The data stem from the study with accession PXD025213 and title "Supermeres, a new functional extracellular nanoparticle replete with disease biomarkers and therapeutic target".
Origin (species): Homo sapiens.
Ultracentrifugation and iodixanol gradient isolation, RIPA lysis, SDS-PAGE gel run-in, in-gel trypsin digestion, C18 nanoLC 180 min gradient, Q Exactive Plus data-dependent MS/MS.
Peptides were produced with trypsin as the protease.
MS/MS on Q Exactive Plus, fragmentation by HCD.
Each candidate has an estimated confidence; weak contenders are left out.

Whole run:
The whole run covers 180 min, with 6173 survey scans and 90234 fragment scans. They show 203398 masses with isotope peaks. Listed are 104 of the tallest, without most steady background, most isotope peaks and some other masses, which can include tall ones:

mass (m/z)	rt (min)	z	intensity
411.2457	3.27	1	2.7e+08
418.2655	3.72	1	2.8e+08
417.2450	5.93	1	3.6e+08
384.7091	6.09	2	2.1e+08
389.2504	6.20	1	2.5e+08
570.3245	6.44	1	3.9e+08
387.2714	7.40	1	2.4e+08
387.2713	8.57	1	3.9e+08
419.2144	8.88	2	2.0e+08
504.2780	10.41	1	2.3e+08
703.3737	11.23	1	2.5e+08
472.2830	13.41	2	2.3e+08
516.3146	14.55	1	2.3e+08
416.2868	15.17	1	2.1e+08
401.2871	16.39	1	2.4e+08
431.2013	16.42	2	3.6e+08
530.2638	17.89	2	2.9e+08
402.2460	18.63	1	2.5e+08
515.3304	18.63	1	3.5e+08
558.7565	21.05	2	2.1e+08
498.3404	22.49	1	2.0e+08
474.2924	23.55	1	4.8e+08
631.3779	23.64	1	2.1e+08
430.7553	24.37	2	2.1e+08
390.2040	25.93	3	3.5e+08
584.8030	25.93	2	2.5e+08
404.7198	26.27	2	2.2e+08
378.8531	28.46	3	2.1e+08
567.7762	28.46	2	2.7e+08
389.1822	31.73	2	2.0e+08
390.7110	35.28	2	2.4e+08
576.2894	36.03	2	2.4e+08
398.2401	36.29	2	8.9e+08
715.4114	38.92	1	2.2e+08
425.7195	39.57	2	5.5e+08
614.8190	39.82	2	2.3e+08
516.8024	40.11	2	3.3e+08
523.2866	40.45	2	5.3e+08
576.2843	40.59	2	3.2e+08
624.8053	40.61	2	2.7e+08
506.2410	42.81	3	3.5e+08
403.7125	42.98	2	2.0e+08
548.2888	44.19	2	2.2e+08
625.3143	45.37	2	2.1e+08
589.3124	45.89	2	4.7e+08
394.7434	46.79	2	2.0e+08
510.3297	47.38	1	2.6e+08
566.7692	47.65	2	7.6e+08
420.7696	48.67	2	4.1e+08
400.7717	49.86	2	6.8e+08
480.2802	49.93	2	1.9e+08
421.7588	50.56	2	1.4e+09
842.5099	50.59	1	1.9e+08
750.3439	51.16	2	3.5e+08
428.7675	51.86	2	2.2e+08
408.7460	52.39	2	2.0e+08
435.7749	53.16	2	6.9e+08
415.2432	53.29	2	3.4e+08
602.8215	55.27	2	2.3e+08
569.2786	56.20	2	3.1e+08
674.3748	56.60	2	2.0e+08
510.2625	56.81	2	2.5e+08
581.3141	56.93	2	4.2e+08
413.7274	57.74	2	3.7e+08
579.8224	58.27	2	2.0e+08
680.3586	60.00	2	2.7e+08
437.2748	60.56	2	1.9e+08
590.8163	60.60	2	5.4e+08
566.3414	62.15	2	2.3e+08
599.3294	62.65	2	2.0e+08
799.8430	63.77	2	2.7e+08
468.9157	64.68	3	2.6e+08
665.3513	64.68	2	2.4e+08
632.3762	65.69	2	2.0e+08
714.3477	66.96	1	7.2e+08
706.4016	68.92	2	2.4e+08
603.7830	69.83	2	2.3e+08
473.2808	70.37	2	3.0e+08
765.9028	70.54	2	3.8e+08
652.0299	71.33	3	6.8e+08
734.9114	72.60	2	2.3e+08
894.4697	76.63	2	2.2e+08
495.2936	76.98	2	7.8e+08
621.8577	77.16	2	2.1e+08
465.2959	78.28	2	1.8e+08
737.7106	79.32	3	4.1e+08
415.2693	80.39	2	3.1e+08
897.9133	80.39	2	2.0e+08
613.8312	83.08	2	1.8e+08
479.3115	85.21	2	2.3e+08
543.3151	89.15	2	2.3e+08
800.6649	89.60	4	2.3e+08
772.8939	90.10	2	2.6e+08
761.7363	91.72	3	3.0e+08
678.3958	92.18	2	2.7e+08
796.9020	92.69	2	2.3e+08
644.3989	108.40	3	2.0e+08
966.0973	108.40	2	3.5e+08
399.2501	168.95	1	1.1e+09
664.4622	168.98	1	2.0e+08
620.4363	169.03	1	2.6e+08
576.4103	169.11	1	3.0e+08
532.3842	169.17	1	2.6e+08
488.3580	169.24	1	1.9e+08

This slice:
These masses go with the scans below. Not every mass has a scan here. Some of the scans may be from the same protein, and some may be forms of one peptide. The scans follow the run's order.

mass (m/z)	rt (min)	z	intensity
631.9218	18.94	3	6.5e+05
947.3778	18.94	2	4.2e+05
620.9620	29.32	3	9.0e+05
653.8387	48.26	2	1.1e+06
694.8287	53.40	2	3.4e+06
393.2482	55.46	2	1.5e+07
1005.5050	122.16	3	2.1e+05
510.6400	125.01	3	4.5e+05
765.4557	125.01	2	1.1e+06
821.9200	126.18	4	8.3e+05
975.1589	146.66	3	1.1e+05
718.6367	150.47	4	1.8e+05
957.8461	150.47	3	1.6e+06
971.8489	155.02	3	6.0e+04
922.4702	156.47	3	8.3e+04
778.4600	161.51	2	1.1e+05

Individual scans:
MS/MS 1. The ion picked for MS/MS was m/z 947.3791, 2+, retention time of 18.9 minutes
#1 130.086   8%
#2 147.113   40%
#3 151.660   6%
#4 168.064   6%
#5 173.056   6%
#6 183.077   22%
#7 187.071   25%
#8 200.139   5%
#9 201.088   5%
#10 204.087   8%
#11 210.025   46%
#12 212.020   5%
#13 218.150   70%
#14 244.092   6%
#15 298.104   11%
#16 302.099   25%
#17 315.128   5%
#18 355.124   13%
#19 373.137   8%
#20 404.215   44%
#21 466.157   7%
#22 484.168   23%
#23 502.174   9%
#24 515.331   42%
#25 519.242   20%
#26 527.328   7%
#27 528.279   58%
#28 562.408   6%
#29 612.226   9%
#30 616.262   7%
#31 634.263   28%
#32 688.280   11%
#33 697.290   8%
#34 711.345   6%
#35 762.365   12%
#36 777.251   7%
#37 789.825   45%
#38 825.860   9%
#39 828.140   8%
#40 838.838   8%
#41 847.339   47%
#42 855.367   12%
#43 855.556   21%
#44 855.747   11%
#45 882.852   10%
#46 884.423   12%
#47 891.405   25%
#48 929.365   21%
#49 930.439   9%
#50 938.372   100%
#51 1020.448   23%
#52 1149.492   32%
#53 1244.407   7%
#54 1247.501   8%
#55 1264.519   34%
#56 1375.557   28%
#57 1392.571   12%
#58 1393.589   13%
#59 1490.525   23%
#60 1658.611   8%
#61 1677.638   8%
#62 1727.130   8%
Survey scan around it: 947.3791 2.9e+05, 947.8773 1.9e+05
Peptide matches:
* EADGEQDEEEKDDGEAK - 0.99
Source protein: Cell division cycle and apoptosis regulator protein 1 (CCAR1, Q8IX12)
Explained peaks: p-H2O²⁺ = 938.372 | y2 = 218.150 | y15²⁺ = 847.339 | y14²⁺ = 789.825 | y4 = 404.215 | y1 = 147.113 | y11 = 1264.519 | y10 = 1149.492 | y6 = 634.263 | y12-NH3 = 1375.557 | y8 = 891.405 | int(AD) = 187.071 | int(DGE) = 302.099 | b5-H2O = 484.168 | y9 = 1020.448 | b13 = 1490.525 | b2-H2O = 183.077 | y5 = 519.242 | b4-H2O = 355.124 | y12 = 1392.571 | y7 = 762.365 | b3-H2O = 298.104 | y12-NH3²⁺ = 688.280 | y16²⁺ = 882.852 | b6-H2O = 612.226 | b5 = 502.174 | y1-NH3 = 130.086 | y11-NH3 = 1247.501 | b4 = 373.137 | b15-H2O = 1658.611 | y6-H2O = 616.262 | int(QD) = 244.092 | int(DG) = 173.056 | int(GEQ) = 315.128 | b2 = 201.088 | y2-H2O = 200.139

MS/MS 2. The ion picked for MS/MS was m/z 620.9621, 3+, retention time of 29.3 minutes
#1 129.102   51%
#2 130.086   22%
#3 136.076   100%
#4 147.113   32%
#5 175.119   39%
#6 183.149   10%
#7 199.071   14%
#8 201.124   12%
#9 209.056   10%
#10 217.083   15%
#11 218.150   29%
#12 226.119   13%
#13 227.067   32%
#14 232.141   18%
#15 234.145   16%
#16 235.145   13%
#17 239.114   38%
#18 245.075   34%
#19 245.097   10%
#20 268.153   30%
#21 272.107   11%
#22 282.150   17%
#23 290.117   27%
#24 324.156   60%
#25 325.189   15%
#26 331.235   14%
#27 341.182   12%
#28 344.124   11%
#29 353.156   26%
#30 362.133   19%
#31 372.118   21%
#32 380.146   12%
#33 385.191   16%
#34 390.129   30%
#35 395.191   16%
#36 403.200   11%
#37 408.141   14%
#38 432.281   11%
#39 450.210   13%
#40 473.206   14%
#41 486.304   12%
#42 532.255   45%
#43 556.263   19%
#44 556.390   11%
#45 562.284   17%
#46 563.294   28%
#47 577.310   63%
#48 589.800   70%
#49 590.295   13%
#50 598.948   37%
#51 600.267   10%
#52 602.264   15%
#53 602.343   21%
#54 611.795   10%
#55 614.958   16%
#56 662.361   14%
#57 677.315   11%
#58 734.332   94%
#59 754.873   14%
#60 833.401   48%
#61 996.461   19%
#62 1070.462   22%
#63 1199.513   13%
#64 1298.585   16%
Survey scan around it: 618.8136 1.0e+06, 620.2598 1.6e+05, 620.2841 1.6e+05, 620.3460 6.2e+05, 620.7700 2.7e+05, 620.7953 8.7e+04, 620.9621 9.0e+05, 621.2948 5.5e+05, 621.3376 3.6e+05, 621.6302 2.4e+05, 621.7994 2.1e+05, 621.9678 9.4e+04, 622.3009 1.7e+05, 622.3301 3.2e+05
Peptide matches:
* HTNPIVEN[Deamidated]GQTHPC[Carbamidomethyl]QK - 0.85
* HTNPIVENGQ[Deamidated]THPC[Carbamidomethyl]QK - 0.05
Too few site-determining ions to place the modification firmly.
Source protein: Transportin-3 (TNPO3, Q9Y5L0)
Explained peaks, taking the likeliest candidate: y1-H2O = 129.102 | y4 = 532.255 | b2 = 239.114 | y1 = 147.113 | b5 = 563.294 | b3 = 353.156 | y9 = 1070.462 | y1-NH3 = 130.086 | b5²⁺ = 282.150 | p-H2O³⁺ = 614.958 | y11 = 1298.585 | int(NPI) = 325.189 | b6 = 662.361 | b4 = 450.210 | y10 = 1199.513 | y10²⁺ = 600.267

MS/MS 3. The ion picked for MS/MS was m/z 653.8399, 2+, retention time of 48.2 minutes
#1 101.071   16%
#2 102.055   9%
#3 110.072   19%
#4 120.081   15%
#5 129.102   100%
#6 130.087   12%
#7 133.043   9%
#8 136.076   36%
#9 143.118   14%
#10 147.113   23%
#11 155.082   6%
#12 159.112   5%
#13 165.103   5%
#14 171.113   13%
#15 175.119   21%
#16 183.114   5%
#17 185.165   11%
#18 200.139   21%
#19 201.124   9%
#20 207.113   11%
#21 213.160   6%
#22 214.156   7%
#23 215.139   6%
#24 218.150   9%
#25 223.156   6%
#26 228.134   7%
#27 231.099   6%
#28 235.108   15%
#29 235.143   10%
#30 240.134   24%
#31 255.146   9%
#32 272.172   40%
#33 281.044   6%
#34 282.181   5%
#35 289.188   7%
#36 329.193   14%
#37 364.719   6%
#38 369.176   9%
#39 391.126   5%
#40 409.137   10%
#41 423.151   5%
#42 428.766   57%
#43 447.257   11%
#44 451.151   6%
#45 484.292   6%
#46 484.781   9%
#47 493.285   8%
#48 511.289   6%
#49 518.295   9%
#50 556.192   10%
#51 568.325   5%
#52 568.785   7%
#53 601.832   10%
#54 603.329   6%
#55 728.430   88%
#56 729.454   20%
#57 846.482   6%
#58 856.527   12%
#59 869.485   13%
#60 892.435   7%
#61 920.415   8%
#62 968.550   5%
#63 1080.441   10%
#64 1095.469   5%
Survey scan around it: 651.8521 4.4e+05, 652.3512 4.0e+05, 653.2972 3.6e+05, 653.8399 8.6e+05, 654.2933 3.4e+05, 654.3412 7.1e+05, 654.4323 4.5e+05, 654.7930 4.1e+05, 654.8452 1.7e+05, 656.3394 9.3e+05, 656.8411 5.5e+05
Peptide matches:
* GLC[Trioxidation]EKPLASAAAK - 0.90
Source protein: Transportin-3 (TNPO3, Q9Y5L0)
Explained peaks: y1-H2O = 129.102 | y8 = 728.430 | y9²⁺ = 428.766 | y1 = 147.113 | y2-H2O = 200.139 | a2 = 143.118 | b2 = 171.113 | y9 = 856.527 | y1-NH3 = 130.087 | y5 = 447.257 | int(C[Trioxidation]EK) = 409.137 | E immonium = 102.055 | y2 = 218.150 | y2-NH3 = 201.124 | y6 = 518.295 | y10²⁺ = 493.285 | y3 = 289.188 | y11²⁺ = 568.785 | b4 = 451.151 | int(PLASAA) = 511.289 | y8²⁺ = 364.719 | int(PLA) = 282.181 | y10-NH3 = 968.550 | int(C[Trioxidation]EK-H2O) = 391.126

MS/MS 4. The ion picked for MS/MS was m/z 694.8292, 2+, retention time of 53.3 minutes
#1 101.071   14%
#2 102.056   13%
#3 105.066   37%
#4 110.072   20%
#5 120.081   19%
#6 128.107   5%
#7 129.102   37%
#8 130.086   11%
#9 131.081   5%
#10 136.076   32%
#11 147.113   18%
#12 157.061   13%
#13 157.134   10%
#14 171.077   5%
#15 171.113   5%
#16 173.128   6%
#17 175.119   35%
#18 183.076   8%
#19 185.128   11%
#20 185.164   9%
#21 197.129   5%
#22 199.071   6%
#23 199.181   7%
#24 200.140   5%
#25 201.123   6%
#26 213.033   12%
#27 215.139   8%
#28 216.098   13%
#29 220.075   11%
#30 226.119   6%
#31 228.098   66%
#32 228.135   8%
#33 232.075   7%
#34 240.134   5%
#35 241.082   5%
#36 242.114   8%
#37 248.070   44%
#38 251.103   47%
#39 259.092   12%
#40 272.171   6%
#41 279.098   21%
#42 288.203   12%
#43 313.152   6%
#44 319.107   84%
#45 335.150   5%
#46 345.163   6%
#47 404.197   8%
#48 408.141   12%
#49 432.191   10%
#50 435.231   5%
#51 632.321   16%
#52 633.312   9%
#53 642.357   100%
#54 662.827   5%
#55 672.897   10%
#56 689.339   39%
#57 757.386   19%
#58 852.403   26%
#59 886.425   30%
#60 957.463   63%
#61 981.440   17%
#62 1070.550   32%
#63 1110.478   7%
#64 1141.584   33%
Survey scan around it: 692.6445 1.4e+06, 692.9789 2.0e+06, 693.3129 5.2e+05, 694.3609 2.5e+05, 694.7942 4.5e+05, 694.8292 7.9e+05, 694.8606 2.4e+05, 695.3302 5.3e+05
Peptide matches:
* SC[Carbamidomethyl]ALAEDPQELR - 0.99
Source protein: Cell division cycle and apoptosis regulator protein 1 (CCAR1, Q8IX12)
Explained peaks: y5 = 642.357 | b3 = 319.107 | y8 = 957.463 | b2 = 248.070 | y1 = 175.119 | y10 = 1141.584 | y9 = 1070.550 | y7 = 886.425 | y6 = 757.386 | Q immonium = 101.071 | E immonium = 102.056 | y2 = 288.203 | int(AL) = 185.128 | a2 = 220.075 | b4 = 432.191 | int(AL-CO) = 157.134 | a4 = 404.197 | int(C[Carbamidomethyl]A) = 232.075 | int(PQ) = 226.119

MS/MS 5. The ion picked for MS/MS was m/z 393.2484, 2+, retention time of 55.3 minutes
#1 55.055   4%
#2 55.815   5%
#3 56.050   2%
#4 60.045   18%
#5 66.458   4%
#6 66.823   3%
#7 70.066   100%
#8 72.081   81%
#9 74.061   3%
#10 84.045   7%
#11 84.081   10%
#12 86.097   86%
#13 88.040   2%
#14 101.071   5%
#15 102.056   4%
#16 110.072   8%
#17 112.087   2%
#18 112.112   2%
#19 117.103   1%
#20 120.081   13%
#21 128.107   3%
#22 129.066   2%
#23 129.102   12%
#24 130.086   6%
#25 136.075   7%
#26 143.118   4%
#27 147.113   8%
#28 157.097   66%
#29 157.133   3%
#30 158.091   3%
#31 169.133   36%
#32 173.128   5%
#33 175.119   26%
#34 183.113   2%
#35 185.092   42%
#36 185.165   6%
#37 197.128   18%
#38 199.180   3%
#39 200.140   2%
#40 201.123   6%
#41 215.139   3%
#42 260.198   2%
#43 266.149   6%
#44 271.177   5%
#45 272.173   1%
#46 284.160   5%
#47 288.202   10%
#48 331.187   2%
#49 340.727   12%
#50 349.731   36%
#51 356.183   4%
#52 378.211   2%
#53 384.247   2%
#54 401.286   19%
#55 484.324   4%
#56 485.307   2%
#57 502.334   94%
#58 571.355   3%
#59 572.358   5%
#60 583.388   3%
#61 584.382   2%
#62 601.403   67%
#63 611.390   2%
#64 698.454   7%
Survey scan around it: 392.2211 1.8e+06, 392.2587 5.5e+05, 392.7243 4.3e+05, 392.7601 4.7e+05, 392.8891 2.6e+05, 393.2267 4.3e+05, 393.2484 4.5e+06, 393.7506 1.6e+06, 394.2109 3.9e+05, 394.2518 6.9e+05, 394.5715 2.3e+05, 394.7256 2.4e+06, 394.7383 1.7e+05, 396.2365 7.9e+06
Peptide matches:
* SPVTLLR - 0.99
Source protein: Transportin-3 (TNPO3, Q9Y5L0)
Explained peaks: P immonium = 70.066 | y4 = 502.334 | L/I immonium = 86.097 | V immonium = 72.081 | y5 = 601.403 | a2 = 157.097 | b2 = 185.092 | y6²⁺ = 349.731 | int(PV-CO) = 169.133 | y1 = 175.119 | y3 = 401.286 | int(PV) = 197.128 | a1 = 60.045 | y6-H2O²⁺ = 340.727 | y2 = 288.202 | y6 = 698.454 | int(VT) = 201.123 | b3-H2O = 266.149 | b3 = 284.160 | int(VT-CO) = 173.128 | y2-NH3 = 271.177 | y4-H2O = 484.324 | y5-H2O = 583.388 | int(TL) = 215.139 | T immonium = 74.061 | y1-NH3 = 158.091 | y5-NH3 = 584.382 | R-NH3 immonium = 112.087 | int(VT-H2O) = 183.113 | y4-NH3 = 485.307

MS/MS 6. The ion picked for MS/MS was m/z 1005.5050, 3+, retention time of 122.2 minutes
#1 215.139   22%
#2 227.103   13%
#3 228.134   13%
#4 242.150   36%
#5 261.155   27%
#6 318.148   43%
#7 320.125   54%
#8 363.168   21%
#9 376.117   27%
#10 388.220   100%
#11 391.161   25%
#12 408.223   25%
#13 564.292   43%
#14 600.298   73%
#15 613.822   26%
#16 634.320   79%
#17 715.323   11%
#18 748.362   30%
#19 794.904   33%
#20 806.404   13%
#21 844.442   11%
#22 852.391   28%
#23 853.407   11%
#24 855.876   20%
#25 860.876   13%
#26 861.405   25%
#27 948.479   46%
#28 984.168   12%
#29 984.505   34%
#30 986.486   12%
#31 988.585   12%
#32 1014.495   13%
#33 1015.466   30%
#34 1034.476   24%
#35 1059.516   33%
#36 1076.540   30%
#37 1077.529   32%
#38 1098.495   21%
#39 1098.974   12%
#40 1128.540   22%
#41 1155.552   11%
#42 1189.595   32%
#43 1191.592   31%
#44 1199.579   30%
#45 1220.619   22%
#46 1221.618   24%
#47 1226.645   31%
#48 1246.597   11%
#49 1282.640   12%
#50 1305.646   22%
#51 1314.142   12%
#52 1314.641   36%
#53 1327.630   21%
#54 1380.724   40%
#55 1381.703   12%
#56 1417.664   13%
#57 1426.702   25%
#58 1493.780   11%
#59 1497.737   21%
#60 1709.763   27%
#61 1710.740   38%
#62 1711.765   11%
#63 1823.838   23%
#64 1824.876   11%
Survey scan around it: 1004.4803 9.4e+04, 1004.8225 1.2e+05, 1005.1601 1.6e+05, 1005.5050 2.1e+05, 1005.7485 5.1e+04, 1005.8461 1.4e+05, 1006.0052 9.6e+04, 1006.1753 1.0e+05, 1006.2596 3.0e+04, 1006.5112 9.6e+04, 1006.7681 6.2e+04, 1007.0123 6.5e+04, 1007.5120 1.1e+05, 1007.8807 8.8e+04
Peptide matches:
* [Acetyl]-M[Oxidation]EGAKPTLQLVYQAVQALYHDPDPSGK - 0.99
Source protein: Transportin-3 (TNPO3, Q9Y5L0)
Explained peaks: y4 = 388.220 | y6 = 600.298 | b10²⁺ = 564.292 | b23²⁺ 13C = 1314.641 | p-CH4SO³⁺ 13C = 984.505 | b14²⁺ = 794.904 | b11 = 1226.645 | y9 = 1015.466 | y11 = 1199.579 | y8 = 852.391 | b3 = 376.117 | b11²⁺ = 613.822 | y13 = 1426.702 | y10 = 1128.540 | y22²⁺ = 1220.619 | b23-NH3²⁺ = 1305.646 | y14 = 1497.737 | int(YQA) = 363.168 | y12 = 1327.630 | b9 = 1014.495 | b23²⁺ = 1314.142 | p-CH4SO³⁺ = 984.168 | b15²⁺ = 844.442 | y7 = 715.323

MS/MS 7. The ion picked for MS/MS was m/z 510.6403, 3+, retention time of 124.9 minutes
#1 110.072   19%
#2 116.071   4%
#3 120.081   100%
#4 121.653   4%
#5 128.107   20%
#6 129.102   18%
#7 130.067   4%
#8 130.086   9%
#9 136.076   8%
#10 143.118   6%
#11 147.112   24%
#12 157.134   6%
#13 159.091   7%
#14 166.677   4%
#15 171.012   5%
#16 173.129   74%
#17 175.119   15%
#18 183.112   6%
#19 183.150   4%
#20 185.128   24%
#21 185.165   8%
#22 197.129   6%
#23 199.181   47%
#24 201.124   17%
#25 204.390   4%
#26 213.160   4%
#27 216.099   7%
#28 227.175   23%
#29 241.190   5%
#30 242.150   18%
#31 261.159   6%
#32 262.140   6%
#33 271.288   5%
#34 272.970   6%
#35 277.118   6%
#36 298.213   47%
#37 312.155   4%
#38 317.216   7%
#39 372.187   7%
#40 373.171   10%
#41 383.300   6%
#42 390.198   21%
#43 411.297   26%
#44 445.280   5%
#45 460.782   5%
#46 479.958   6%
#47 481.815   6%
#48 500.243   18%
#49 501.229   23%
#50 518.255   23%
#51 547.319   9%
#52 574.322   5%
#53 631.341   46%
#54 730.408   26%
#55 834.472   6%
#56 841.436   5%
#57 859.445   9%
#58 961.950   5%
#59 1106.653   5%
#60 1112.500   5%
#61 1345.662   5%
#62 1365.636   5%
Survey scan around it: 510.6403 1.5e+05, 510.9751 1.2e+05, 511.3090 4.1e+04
Peptide matches:
* LLALLFEVLQQDK - 0.99
Source protein: Transportin-3 (TNPO3, Q9Y5L0)
Explained peaks: F immonium = 120.081 | a2 = 199.181 | b3 = 298.213 | y5 = 631.341 | y6 = 730.408 | b4 = 411.297 | int(LA) = 185.128 | y1 = 147.112 | b2 = 227.175 | y4 = 518.255 | y4-NH3 = 501.229 | y3 = 390.198 | y1-H2O = 129.102 | int(LQ) = 242.150 | y4-H2O = 500.243 | y3-NH3 = 373.171 | y7 = 859.445 | y1-NH3 = 130.086 | int(VL-CO) = 185.165 | y3-H2O = 372.187 | a4 = 383.300 | int(FE) = 277.118 | y2 = 262.140 | int(LA-CO) = 157.134 | int(LF) = 261.159 | int(ALLF) = 445.280 | y7-H2O = 841.436 | int(VL) = 213.160

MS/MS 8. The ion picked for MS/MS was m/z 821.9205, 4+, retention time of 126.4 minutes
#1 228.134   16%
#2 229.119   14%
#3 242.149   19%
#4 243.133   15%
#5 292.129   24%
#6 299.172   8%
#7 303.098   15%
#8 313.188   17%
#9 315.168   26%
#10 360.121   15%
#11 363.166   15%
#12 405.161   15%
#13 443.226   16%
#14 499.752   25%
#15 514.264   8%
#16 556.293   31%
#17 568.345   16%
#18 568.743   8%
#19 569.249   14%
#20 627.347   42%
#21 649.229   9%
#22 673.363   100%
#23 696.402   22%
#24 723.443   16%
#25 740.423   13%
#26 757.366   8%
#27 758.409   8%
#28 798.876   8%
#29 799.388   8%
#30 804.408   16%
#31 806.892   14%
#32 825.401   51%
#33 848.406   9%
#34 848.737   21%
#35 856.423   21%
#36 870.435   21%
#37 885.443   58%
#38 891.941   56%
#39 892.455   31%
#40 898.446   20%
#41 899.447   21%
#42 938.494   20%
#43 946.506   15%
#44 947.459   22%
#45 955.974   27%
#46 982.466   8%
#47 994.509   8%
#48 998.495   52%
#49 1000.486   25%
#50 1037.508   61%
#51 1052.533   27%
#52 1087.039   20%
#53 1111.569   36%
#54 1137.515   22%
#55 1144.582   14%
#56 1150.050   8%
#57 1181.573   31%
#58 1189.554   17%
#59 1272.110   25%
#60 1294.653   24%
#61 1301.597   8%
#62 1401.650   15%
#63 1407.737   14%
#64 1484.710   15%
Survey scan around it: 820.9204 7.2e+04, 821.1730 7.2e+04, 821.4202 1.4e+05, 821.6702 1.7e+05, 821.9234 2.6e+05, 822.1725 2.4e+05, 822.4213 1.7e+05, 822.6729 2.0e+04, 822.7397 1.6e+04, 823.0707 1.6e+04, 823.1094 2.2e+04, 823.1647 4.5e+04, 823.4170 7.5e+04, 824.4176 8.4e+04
Peptide matches: no confident match

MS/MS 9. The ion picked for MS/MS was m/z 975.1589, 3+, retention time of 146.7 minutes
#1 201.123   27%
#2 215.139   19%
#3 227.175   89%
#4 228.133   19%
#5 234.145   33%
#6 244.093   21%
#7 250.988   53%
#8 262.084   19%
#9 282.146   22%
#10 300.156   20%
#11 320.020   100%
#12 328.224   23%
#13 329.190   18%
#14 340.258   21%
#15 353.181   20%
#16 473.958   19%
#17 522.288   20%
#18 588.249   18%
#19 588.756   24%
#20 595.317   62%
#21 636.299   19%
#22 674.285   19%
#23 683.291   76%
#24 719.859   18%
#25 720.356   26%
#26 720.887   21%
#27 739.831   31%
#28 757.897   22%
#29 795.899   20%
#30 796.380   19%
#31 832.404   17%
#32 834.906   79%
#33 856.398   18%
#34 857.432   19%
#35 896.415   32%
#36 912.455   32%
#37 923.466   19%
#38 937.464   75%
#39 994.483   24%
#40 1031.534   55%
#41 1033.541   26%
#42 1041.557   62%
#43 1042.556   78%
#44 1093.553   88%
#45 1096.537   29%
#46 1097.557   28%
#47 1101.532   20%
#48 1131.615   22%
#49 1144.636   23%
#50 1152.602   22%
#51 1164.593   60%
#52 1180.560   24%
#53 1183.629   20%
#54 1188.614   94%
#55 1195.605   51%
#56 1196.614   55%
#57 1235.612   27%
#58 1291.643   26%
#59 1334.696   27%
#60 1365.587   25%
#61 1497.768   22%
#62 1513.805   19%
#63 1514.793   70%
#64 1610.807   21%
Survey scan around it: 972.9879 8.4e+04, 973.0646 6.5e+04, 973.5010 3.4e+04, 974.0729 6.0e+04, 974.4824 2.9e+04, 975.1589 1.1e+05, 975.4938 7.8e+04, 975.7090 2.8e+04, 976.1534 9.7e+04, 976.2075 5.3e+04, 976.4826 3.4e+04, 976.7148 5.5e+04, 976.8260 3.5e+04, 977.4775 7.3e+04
Peptide matches:
* RTEIIEDLAFYSSTVVSLLM[Oxidation]TC[Carbamidomethyl]VEK with an M+3 precursor - 0.90
Source protein: Transportin-3 (TNPO3, Q9Y5L0)
Explained peaks: b10 = 1188.614 | b9 13C = 1042.556 | b9 = 1041.557 | y10 13C = 1196.614 | y10 = 1195.605 | y7 = 896.415 | y9 = 1096.537 | b12²⁺ 13C = 720.356 | y5 = 636.299 | b7 = 857.432 | b12²⁺ = 719.859

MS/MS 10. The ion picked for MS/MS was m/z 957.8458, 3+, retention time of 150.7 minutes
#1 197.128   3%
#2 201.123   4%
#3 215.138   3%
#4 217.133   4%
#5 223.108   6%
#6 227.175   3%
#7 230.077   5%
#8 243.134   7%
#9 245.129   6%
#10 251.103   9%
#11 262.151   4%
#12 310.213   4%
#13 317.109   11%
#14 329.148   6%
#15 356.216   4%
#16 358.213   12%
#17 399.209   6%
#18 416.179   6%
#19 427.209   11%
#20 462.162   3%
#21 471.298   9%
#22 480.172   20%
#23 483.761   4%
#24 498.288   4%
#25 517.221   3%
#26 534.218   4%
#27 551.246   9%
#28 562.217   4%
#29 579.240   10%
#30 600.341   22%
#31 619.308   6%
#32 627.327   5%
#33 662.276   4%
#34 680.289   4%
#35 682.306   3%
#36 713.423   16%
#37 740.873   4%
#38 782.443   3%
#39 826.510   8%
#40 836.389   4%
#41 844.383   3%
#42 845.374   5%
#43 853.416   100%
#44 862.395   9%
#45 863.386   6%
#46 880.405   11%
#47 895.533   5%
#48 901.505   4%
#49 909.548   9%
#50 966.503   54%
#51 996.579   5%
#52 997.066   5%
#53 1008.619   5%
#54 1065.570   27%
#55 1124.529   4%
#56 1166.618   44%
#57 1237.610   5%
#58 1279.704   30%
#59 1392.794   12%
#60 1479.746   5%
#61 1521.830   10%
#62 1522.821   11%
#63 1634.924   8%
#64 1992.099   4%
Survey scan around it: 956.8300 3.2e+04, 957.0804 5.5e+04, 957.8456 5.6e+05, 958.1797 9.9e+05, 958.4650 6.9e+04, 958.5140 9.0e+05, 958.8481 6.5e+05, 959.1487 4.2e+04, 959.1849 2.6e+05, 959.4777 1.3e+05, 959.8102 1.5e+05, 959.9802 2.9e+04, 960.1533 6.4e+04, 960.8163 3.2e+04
Peptide matches:
* YSNDVTSLPFLLEILTVLPEEVHSR - 0.99
Source protein: Transportin-3 (TNPO3, Q9Y5L0)
Explained peaks: y7 = 853.416 | y8 = 966.503 | y10 = 1166.618 | y11 = 1279.704 | y9 = 1065.570 | int(PFLLE) = 600.341 | b4 = 480.172 | int(PFLLEI) = 713.423 | y12 = 1392.794 | int(LPF) = 358.213 | y7²⁺ = 427.209 | int(SND) = 317.109 | y13 13C = 1522.821 | b8 = 880.405 | y13 = 1521.830 | b5 = 579.240 | a5 = 551.246 | b8-H2O = 862.395 | int(LPFL) = 471.298 | b2 = 251.103 | y14 = 1634.924 | int(LE) = 243.134 | y3 = 399.209 | b8-NH3 = 863.386 | y2-NH3 = 245.129 | int(NDV) = 329.148 | int(SNDV) = 416.179 | a2 = 223.108 | b13 = 1479.746 | y5 = 627.327 | int(ND) = 230.077 | b11 = 1237.610 | y2 = 262.151 | b6 = 680.289 | int(VLP) = 310.213 | int(VT) = 201.123 | int(LLE) = 356.216 | y7-NH3 = 836.389 | y8²⁺ = 483.761 | b10 = 1124.529 | y17 = 1992.099 | b5-NH3 = 562.217 | b6-H2O = 662.276 | int(LL) = 227.175 | int(LT-H2O) = 197.128 | int(LT) = 215.138 | b4-H2O = 462.162

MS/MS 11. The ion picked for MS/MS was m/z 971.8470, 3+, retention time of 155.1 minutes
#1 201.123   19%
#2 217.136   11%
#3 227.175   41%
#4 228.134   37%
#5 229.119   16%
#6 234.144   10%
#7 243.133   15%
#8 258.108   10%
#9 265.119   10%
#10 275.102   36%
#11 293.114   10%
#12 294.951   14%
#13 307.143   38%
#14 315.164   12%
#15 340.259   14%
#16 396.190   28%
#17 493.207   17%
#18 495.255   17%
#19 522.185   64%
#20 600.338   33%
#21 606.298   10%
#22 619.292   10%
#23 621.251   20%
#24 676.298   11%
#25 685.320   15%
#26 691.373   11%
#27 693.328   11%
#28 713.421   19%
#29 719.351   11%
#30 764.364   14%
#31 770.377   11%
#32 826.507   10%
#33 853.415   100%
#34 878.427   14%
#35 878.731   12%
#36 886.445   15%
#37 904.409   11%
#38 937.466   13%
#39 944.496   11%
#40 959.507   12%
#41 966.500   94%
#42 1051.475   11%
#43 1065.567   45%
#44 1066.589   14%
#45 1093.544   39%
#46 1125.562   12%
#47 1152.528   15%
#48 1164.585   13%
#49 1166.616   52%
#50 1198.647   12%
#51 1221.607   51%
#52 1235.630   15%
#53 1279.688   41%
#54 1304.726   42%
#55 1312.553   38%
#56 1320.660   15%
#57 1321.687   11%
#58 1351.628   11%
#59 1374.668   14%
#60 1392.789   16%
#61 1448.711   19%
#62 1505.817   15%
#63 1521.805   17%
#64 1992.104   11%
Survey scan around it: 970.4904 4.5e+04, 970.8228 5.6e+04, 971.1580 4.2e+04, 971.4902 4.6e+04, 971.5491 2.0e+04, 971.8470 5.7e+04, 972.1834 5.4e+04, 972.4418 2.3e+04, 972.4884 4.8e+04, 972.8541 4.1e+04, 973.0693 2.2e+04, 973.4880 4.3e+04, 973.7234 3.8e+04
Peptide matches:
* [Acetyl]-YSNDVTSLPFLLEILTVLPEEVHSR - 0.40
* other - 0.60
Source protein: Transportin-3 (TNPO3, Q9Y5L0), if the peptide is right
Explained peaks: y7 = 853.415 | y8 = 966.500 | b4 = 522.185 | y10 = 1166.616 | y9 = 1065.567 | y11 = 1279.688 | b2-H2O = 275.102 | int(PFLLE) = 600.338 | b5 = 621.251 | int(PFLLEI) = 713.421 | y13 = 1521.805 | y12 = 1392.789 | b12-H2O = 1374.668 | b8-H2O = 904.409 | y17 = 1992.104 | b2 = 293.114 | a2 = 265.119

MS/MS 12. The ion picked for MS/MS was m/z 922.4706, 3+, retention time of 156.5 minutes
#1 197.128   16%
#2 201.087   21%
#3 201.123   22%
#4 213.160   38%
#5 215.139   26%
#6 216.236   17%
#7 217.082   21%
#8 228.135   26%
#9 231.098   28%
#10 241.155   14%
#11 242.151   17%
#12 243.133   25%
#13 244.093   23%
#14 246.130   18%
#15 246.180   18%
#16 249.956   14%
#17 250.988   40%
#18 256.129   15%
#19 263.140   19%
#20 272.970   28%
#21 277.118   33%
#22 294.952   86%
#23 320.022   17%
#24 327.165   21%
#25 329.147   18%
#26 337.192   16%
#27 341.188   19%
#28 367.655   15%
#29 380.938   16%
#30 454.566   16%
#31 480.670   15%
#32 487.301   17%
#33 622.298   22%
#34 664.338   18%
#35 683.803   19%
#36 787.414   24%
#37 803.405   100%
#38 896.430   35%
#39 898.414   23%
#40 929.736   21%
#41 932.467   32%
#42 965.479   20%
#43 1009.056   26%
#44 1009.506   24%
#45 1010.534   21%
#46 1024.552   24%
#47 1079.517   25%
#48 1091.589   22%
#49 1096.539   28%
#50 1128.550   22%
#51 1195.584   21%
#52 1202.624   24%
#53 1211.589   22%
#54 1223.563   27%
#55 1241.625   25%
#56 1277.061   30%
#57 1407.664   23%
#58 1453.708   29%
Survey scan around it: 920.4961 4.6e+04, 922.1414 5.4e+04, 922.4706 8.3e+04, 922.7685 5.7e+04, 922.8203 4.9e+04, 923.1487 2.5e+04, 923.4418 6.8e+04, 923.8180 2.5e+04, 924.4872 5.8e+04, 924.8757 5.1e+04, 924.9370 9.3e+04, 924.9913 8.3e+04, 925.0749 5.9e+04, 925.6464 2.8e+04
Peptide matches:
* TEIIEDLAFYSSTVVSLLM[Oxidation]TC[Carbamidomethyl]VEK with an M+1 precursor - 0.60
* other - 0.40
Source protein: Transportin-3 (TNPO3, Q9Y5L0), if the peptide is right
Explained peaks: y7 = 896.430 | y9 = 1096.539 | b2 = 231.098 | y9-NH3 = 1079.517 | y8 = 1009.506 | b10 = 1195.584

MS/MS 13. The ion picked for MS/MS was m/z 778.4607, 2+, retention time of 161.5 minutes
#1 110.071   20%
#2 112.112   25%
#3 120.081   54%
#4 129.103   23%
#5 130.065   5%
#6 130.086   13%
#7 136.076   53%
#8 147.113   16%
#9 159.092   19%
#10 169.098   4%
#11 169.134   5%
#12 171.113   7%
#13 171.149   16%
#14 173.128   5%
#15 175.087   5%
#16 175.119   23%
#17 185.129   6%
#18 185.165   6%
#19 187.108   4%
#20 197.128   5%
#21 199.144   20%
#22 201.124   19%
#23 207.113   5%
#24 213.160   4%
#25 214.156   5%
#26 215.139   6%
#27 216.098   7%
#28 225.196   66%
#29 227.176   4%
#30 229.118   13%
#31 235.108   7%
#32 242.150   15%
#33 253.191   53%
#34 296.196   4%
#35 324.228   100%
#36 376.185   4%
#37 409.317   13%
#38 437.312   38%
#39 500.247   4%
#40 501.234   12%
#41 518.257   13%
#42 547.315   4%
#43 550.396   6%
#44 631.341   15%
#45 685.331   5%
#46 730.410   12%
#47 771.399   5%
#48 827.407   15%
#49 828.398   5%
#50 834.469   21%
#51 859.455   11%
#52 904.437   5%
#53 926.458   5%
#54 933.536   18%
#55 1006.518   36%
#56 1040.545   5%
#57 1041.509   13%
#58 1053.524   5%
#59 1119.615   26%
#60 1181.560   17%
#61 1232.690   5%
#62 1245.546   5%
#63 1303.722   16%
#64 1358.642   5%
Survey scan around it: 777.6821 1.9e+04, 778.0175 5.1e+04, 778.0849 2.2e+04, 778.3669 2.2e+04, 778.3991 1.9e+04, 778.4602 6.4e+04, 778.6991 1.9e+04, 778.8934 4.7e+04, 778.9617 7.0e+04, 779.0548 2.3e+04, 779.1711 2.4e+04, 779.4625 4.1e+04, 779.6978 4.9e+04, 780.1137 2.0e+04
Relative to scan 7, this peptide measures about 26.01 Da heavier. Recurring here: that scan's y1, y4, y5, y6 and y7. Moved by the same mass: that scan's b2 to 253.191, b3 to 324.228, b4 to 437.312.
Peptide matches:
* [Delta:H(2)C(2)]-LLALLFEVLQQDK - 0.85
* other - 0.15
Source protein: Transportin-3 (TNPO3, Q9Y5L0)
Explained peaks: b3 = 324.228 | a2 = 225.196 | F immonium = 120.081 | b2 = 253.191 | b4 = 437.312 | y8 = 1006.518 | a1 = 112.112 | y1-H2O = 129.103 | int(EV-CO) = 201.124 | y1 = 147.113 | y11 = 1303.722 | int(LQ) = 242.150 | y5 = 631.341 | int(EV) = 229.118 | y4 = 518.257 | a4 = 409.317 | y1-NH3 = 130.086 | y4-NH3 = 501.234 | y6 = 730.410 | y7 = 859.455 | b5 = 550.396 | int(LA) = 185.129 | int(VL-CO) = 185.165 | y10 = 1232.690 | int(LQ-CO) = 214.156 | y4-H2O = 500.247 | int(FEV) = 376.185 | int(VL) = 213.160 | int(LL) = 227.176

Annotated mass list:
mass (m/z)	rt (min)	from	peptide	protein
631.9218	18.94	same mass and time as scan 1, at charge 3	EADGEQDEEEKDDGEAK	CCAR1
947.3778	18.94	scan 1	EADGEQDEEEKDDGEAK	CCAR1
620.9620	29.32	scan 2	HTNPIVEN[Deamidated]GQTHPC[Carbamidomethyl]QK (site uncertain)	TNPO3
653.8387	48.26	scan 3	GLC[Trioxidation]EKPLASAAAK	TNPO3
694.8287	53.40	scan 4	SC[Carbamidomethyl]ALAEDPQELR	CCAR1
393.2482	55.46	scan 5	SPVTLLR	TNPO3
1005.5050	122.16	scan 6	[Acetyl]-M[Oxidation]EGAKPTLQLVYQAVQALYHDPDPSGK	TNPO3
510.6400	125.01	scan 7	LLALLFEVLQQDK	TNPO3
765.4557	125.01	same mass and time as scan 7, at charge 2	LLALLFEVLQQDK	TNPO3
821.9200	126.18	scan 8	unlabelled	-
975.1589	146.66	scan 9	RTEIIEDLAFYSSTVVSLLM[Oxidation]TC[Carbamidomethyl]VEK with an M+3 precursor	TNPO3
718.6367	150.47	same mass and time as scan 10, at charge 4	YSNDVTSLPFLLEILTVLPEEVHSR	TNPO3
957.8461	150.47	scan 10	YSNDVTSLPFLLEILTVLPEEVHSR	TNPO3
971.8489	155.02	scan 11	[Acetyl]-YSNDVTSLPFLLEILTVLPEEVHSR (only a guess)	TNPO3, if the peptide is right
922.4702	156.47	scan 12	TEIIEDLAFYSSTVVSLLM[Oxidation]TC[Carbamidomethyl]VEK with an M+1 precursor (uncertain)	TNPO3, if the peptide is right
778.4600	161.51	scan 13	[Delta:H(2)C(2)]-LLALLFEVLQQDK	TNPO3

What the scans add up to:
- Scans 1 and 4: 2 peptides of Cell division cycle and apoptosis regulator protein 1 (CCAR1, Q8IX12). These scans cover residues 464-475 and 607-623 of its 1150 residues.
- Scans 2, 3, 5, 6, 7, 9, 10 and 13: 7 peptides of Transportin-3 (TNPO3, Q9Y5L0). These scans cover residues 1-27, 133-157, 166-190, 224-236, 509-521, 621-636 and 763-769 of its 923 residues. Scans 11 and 12 may belong here too.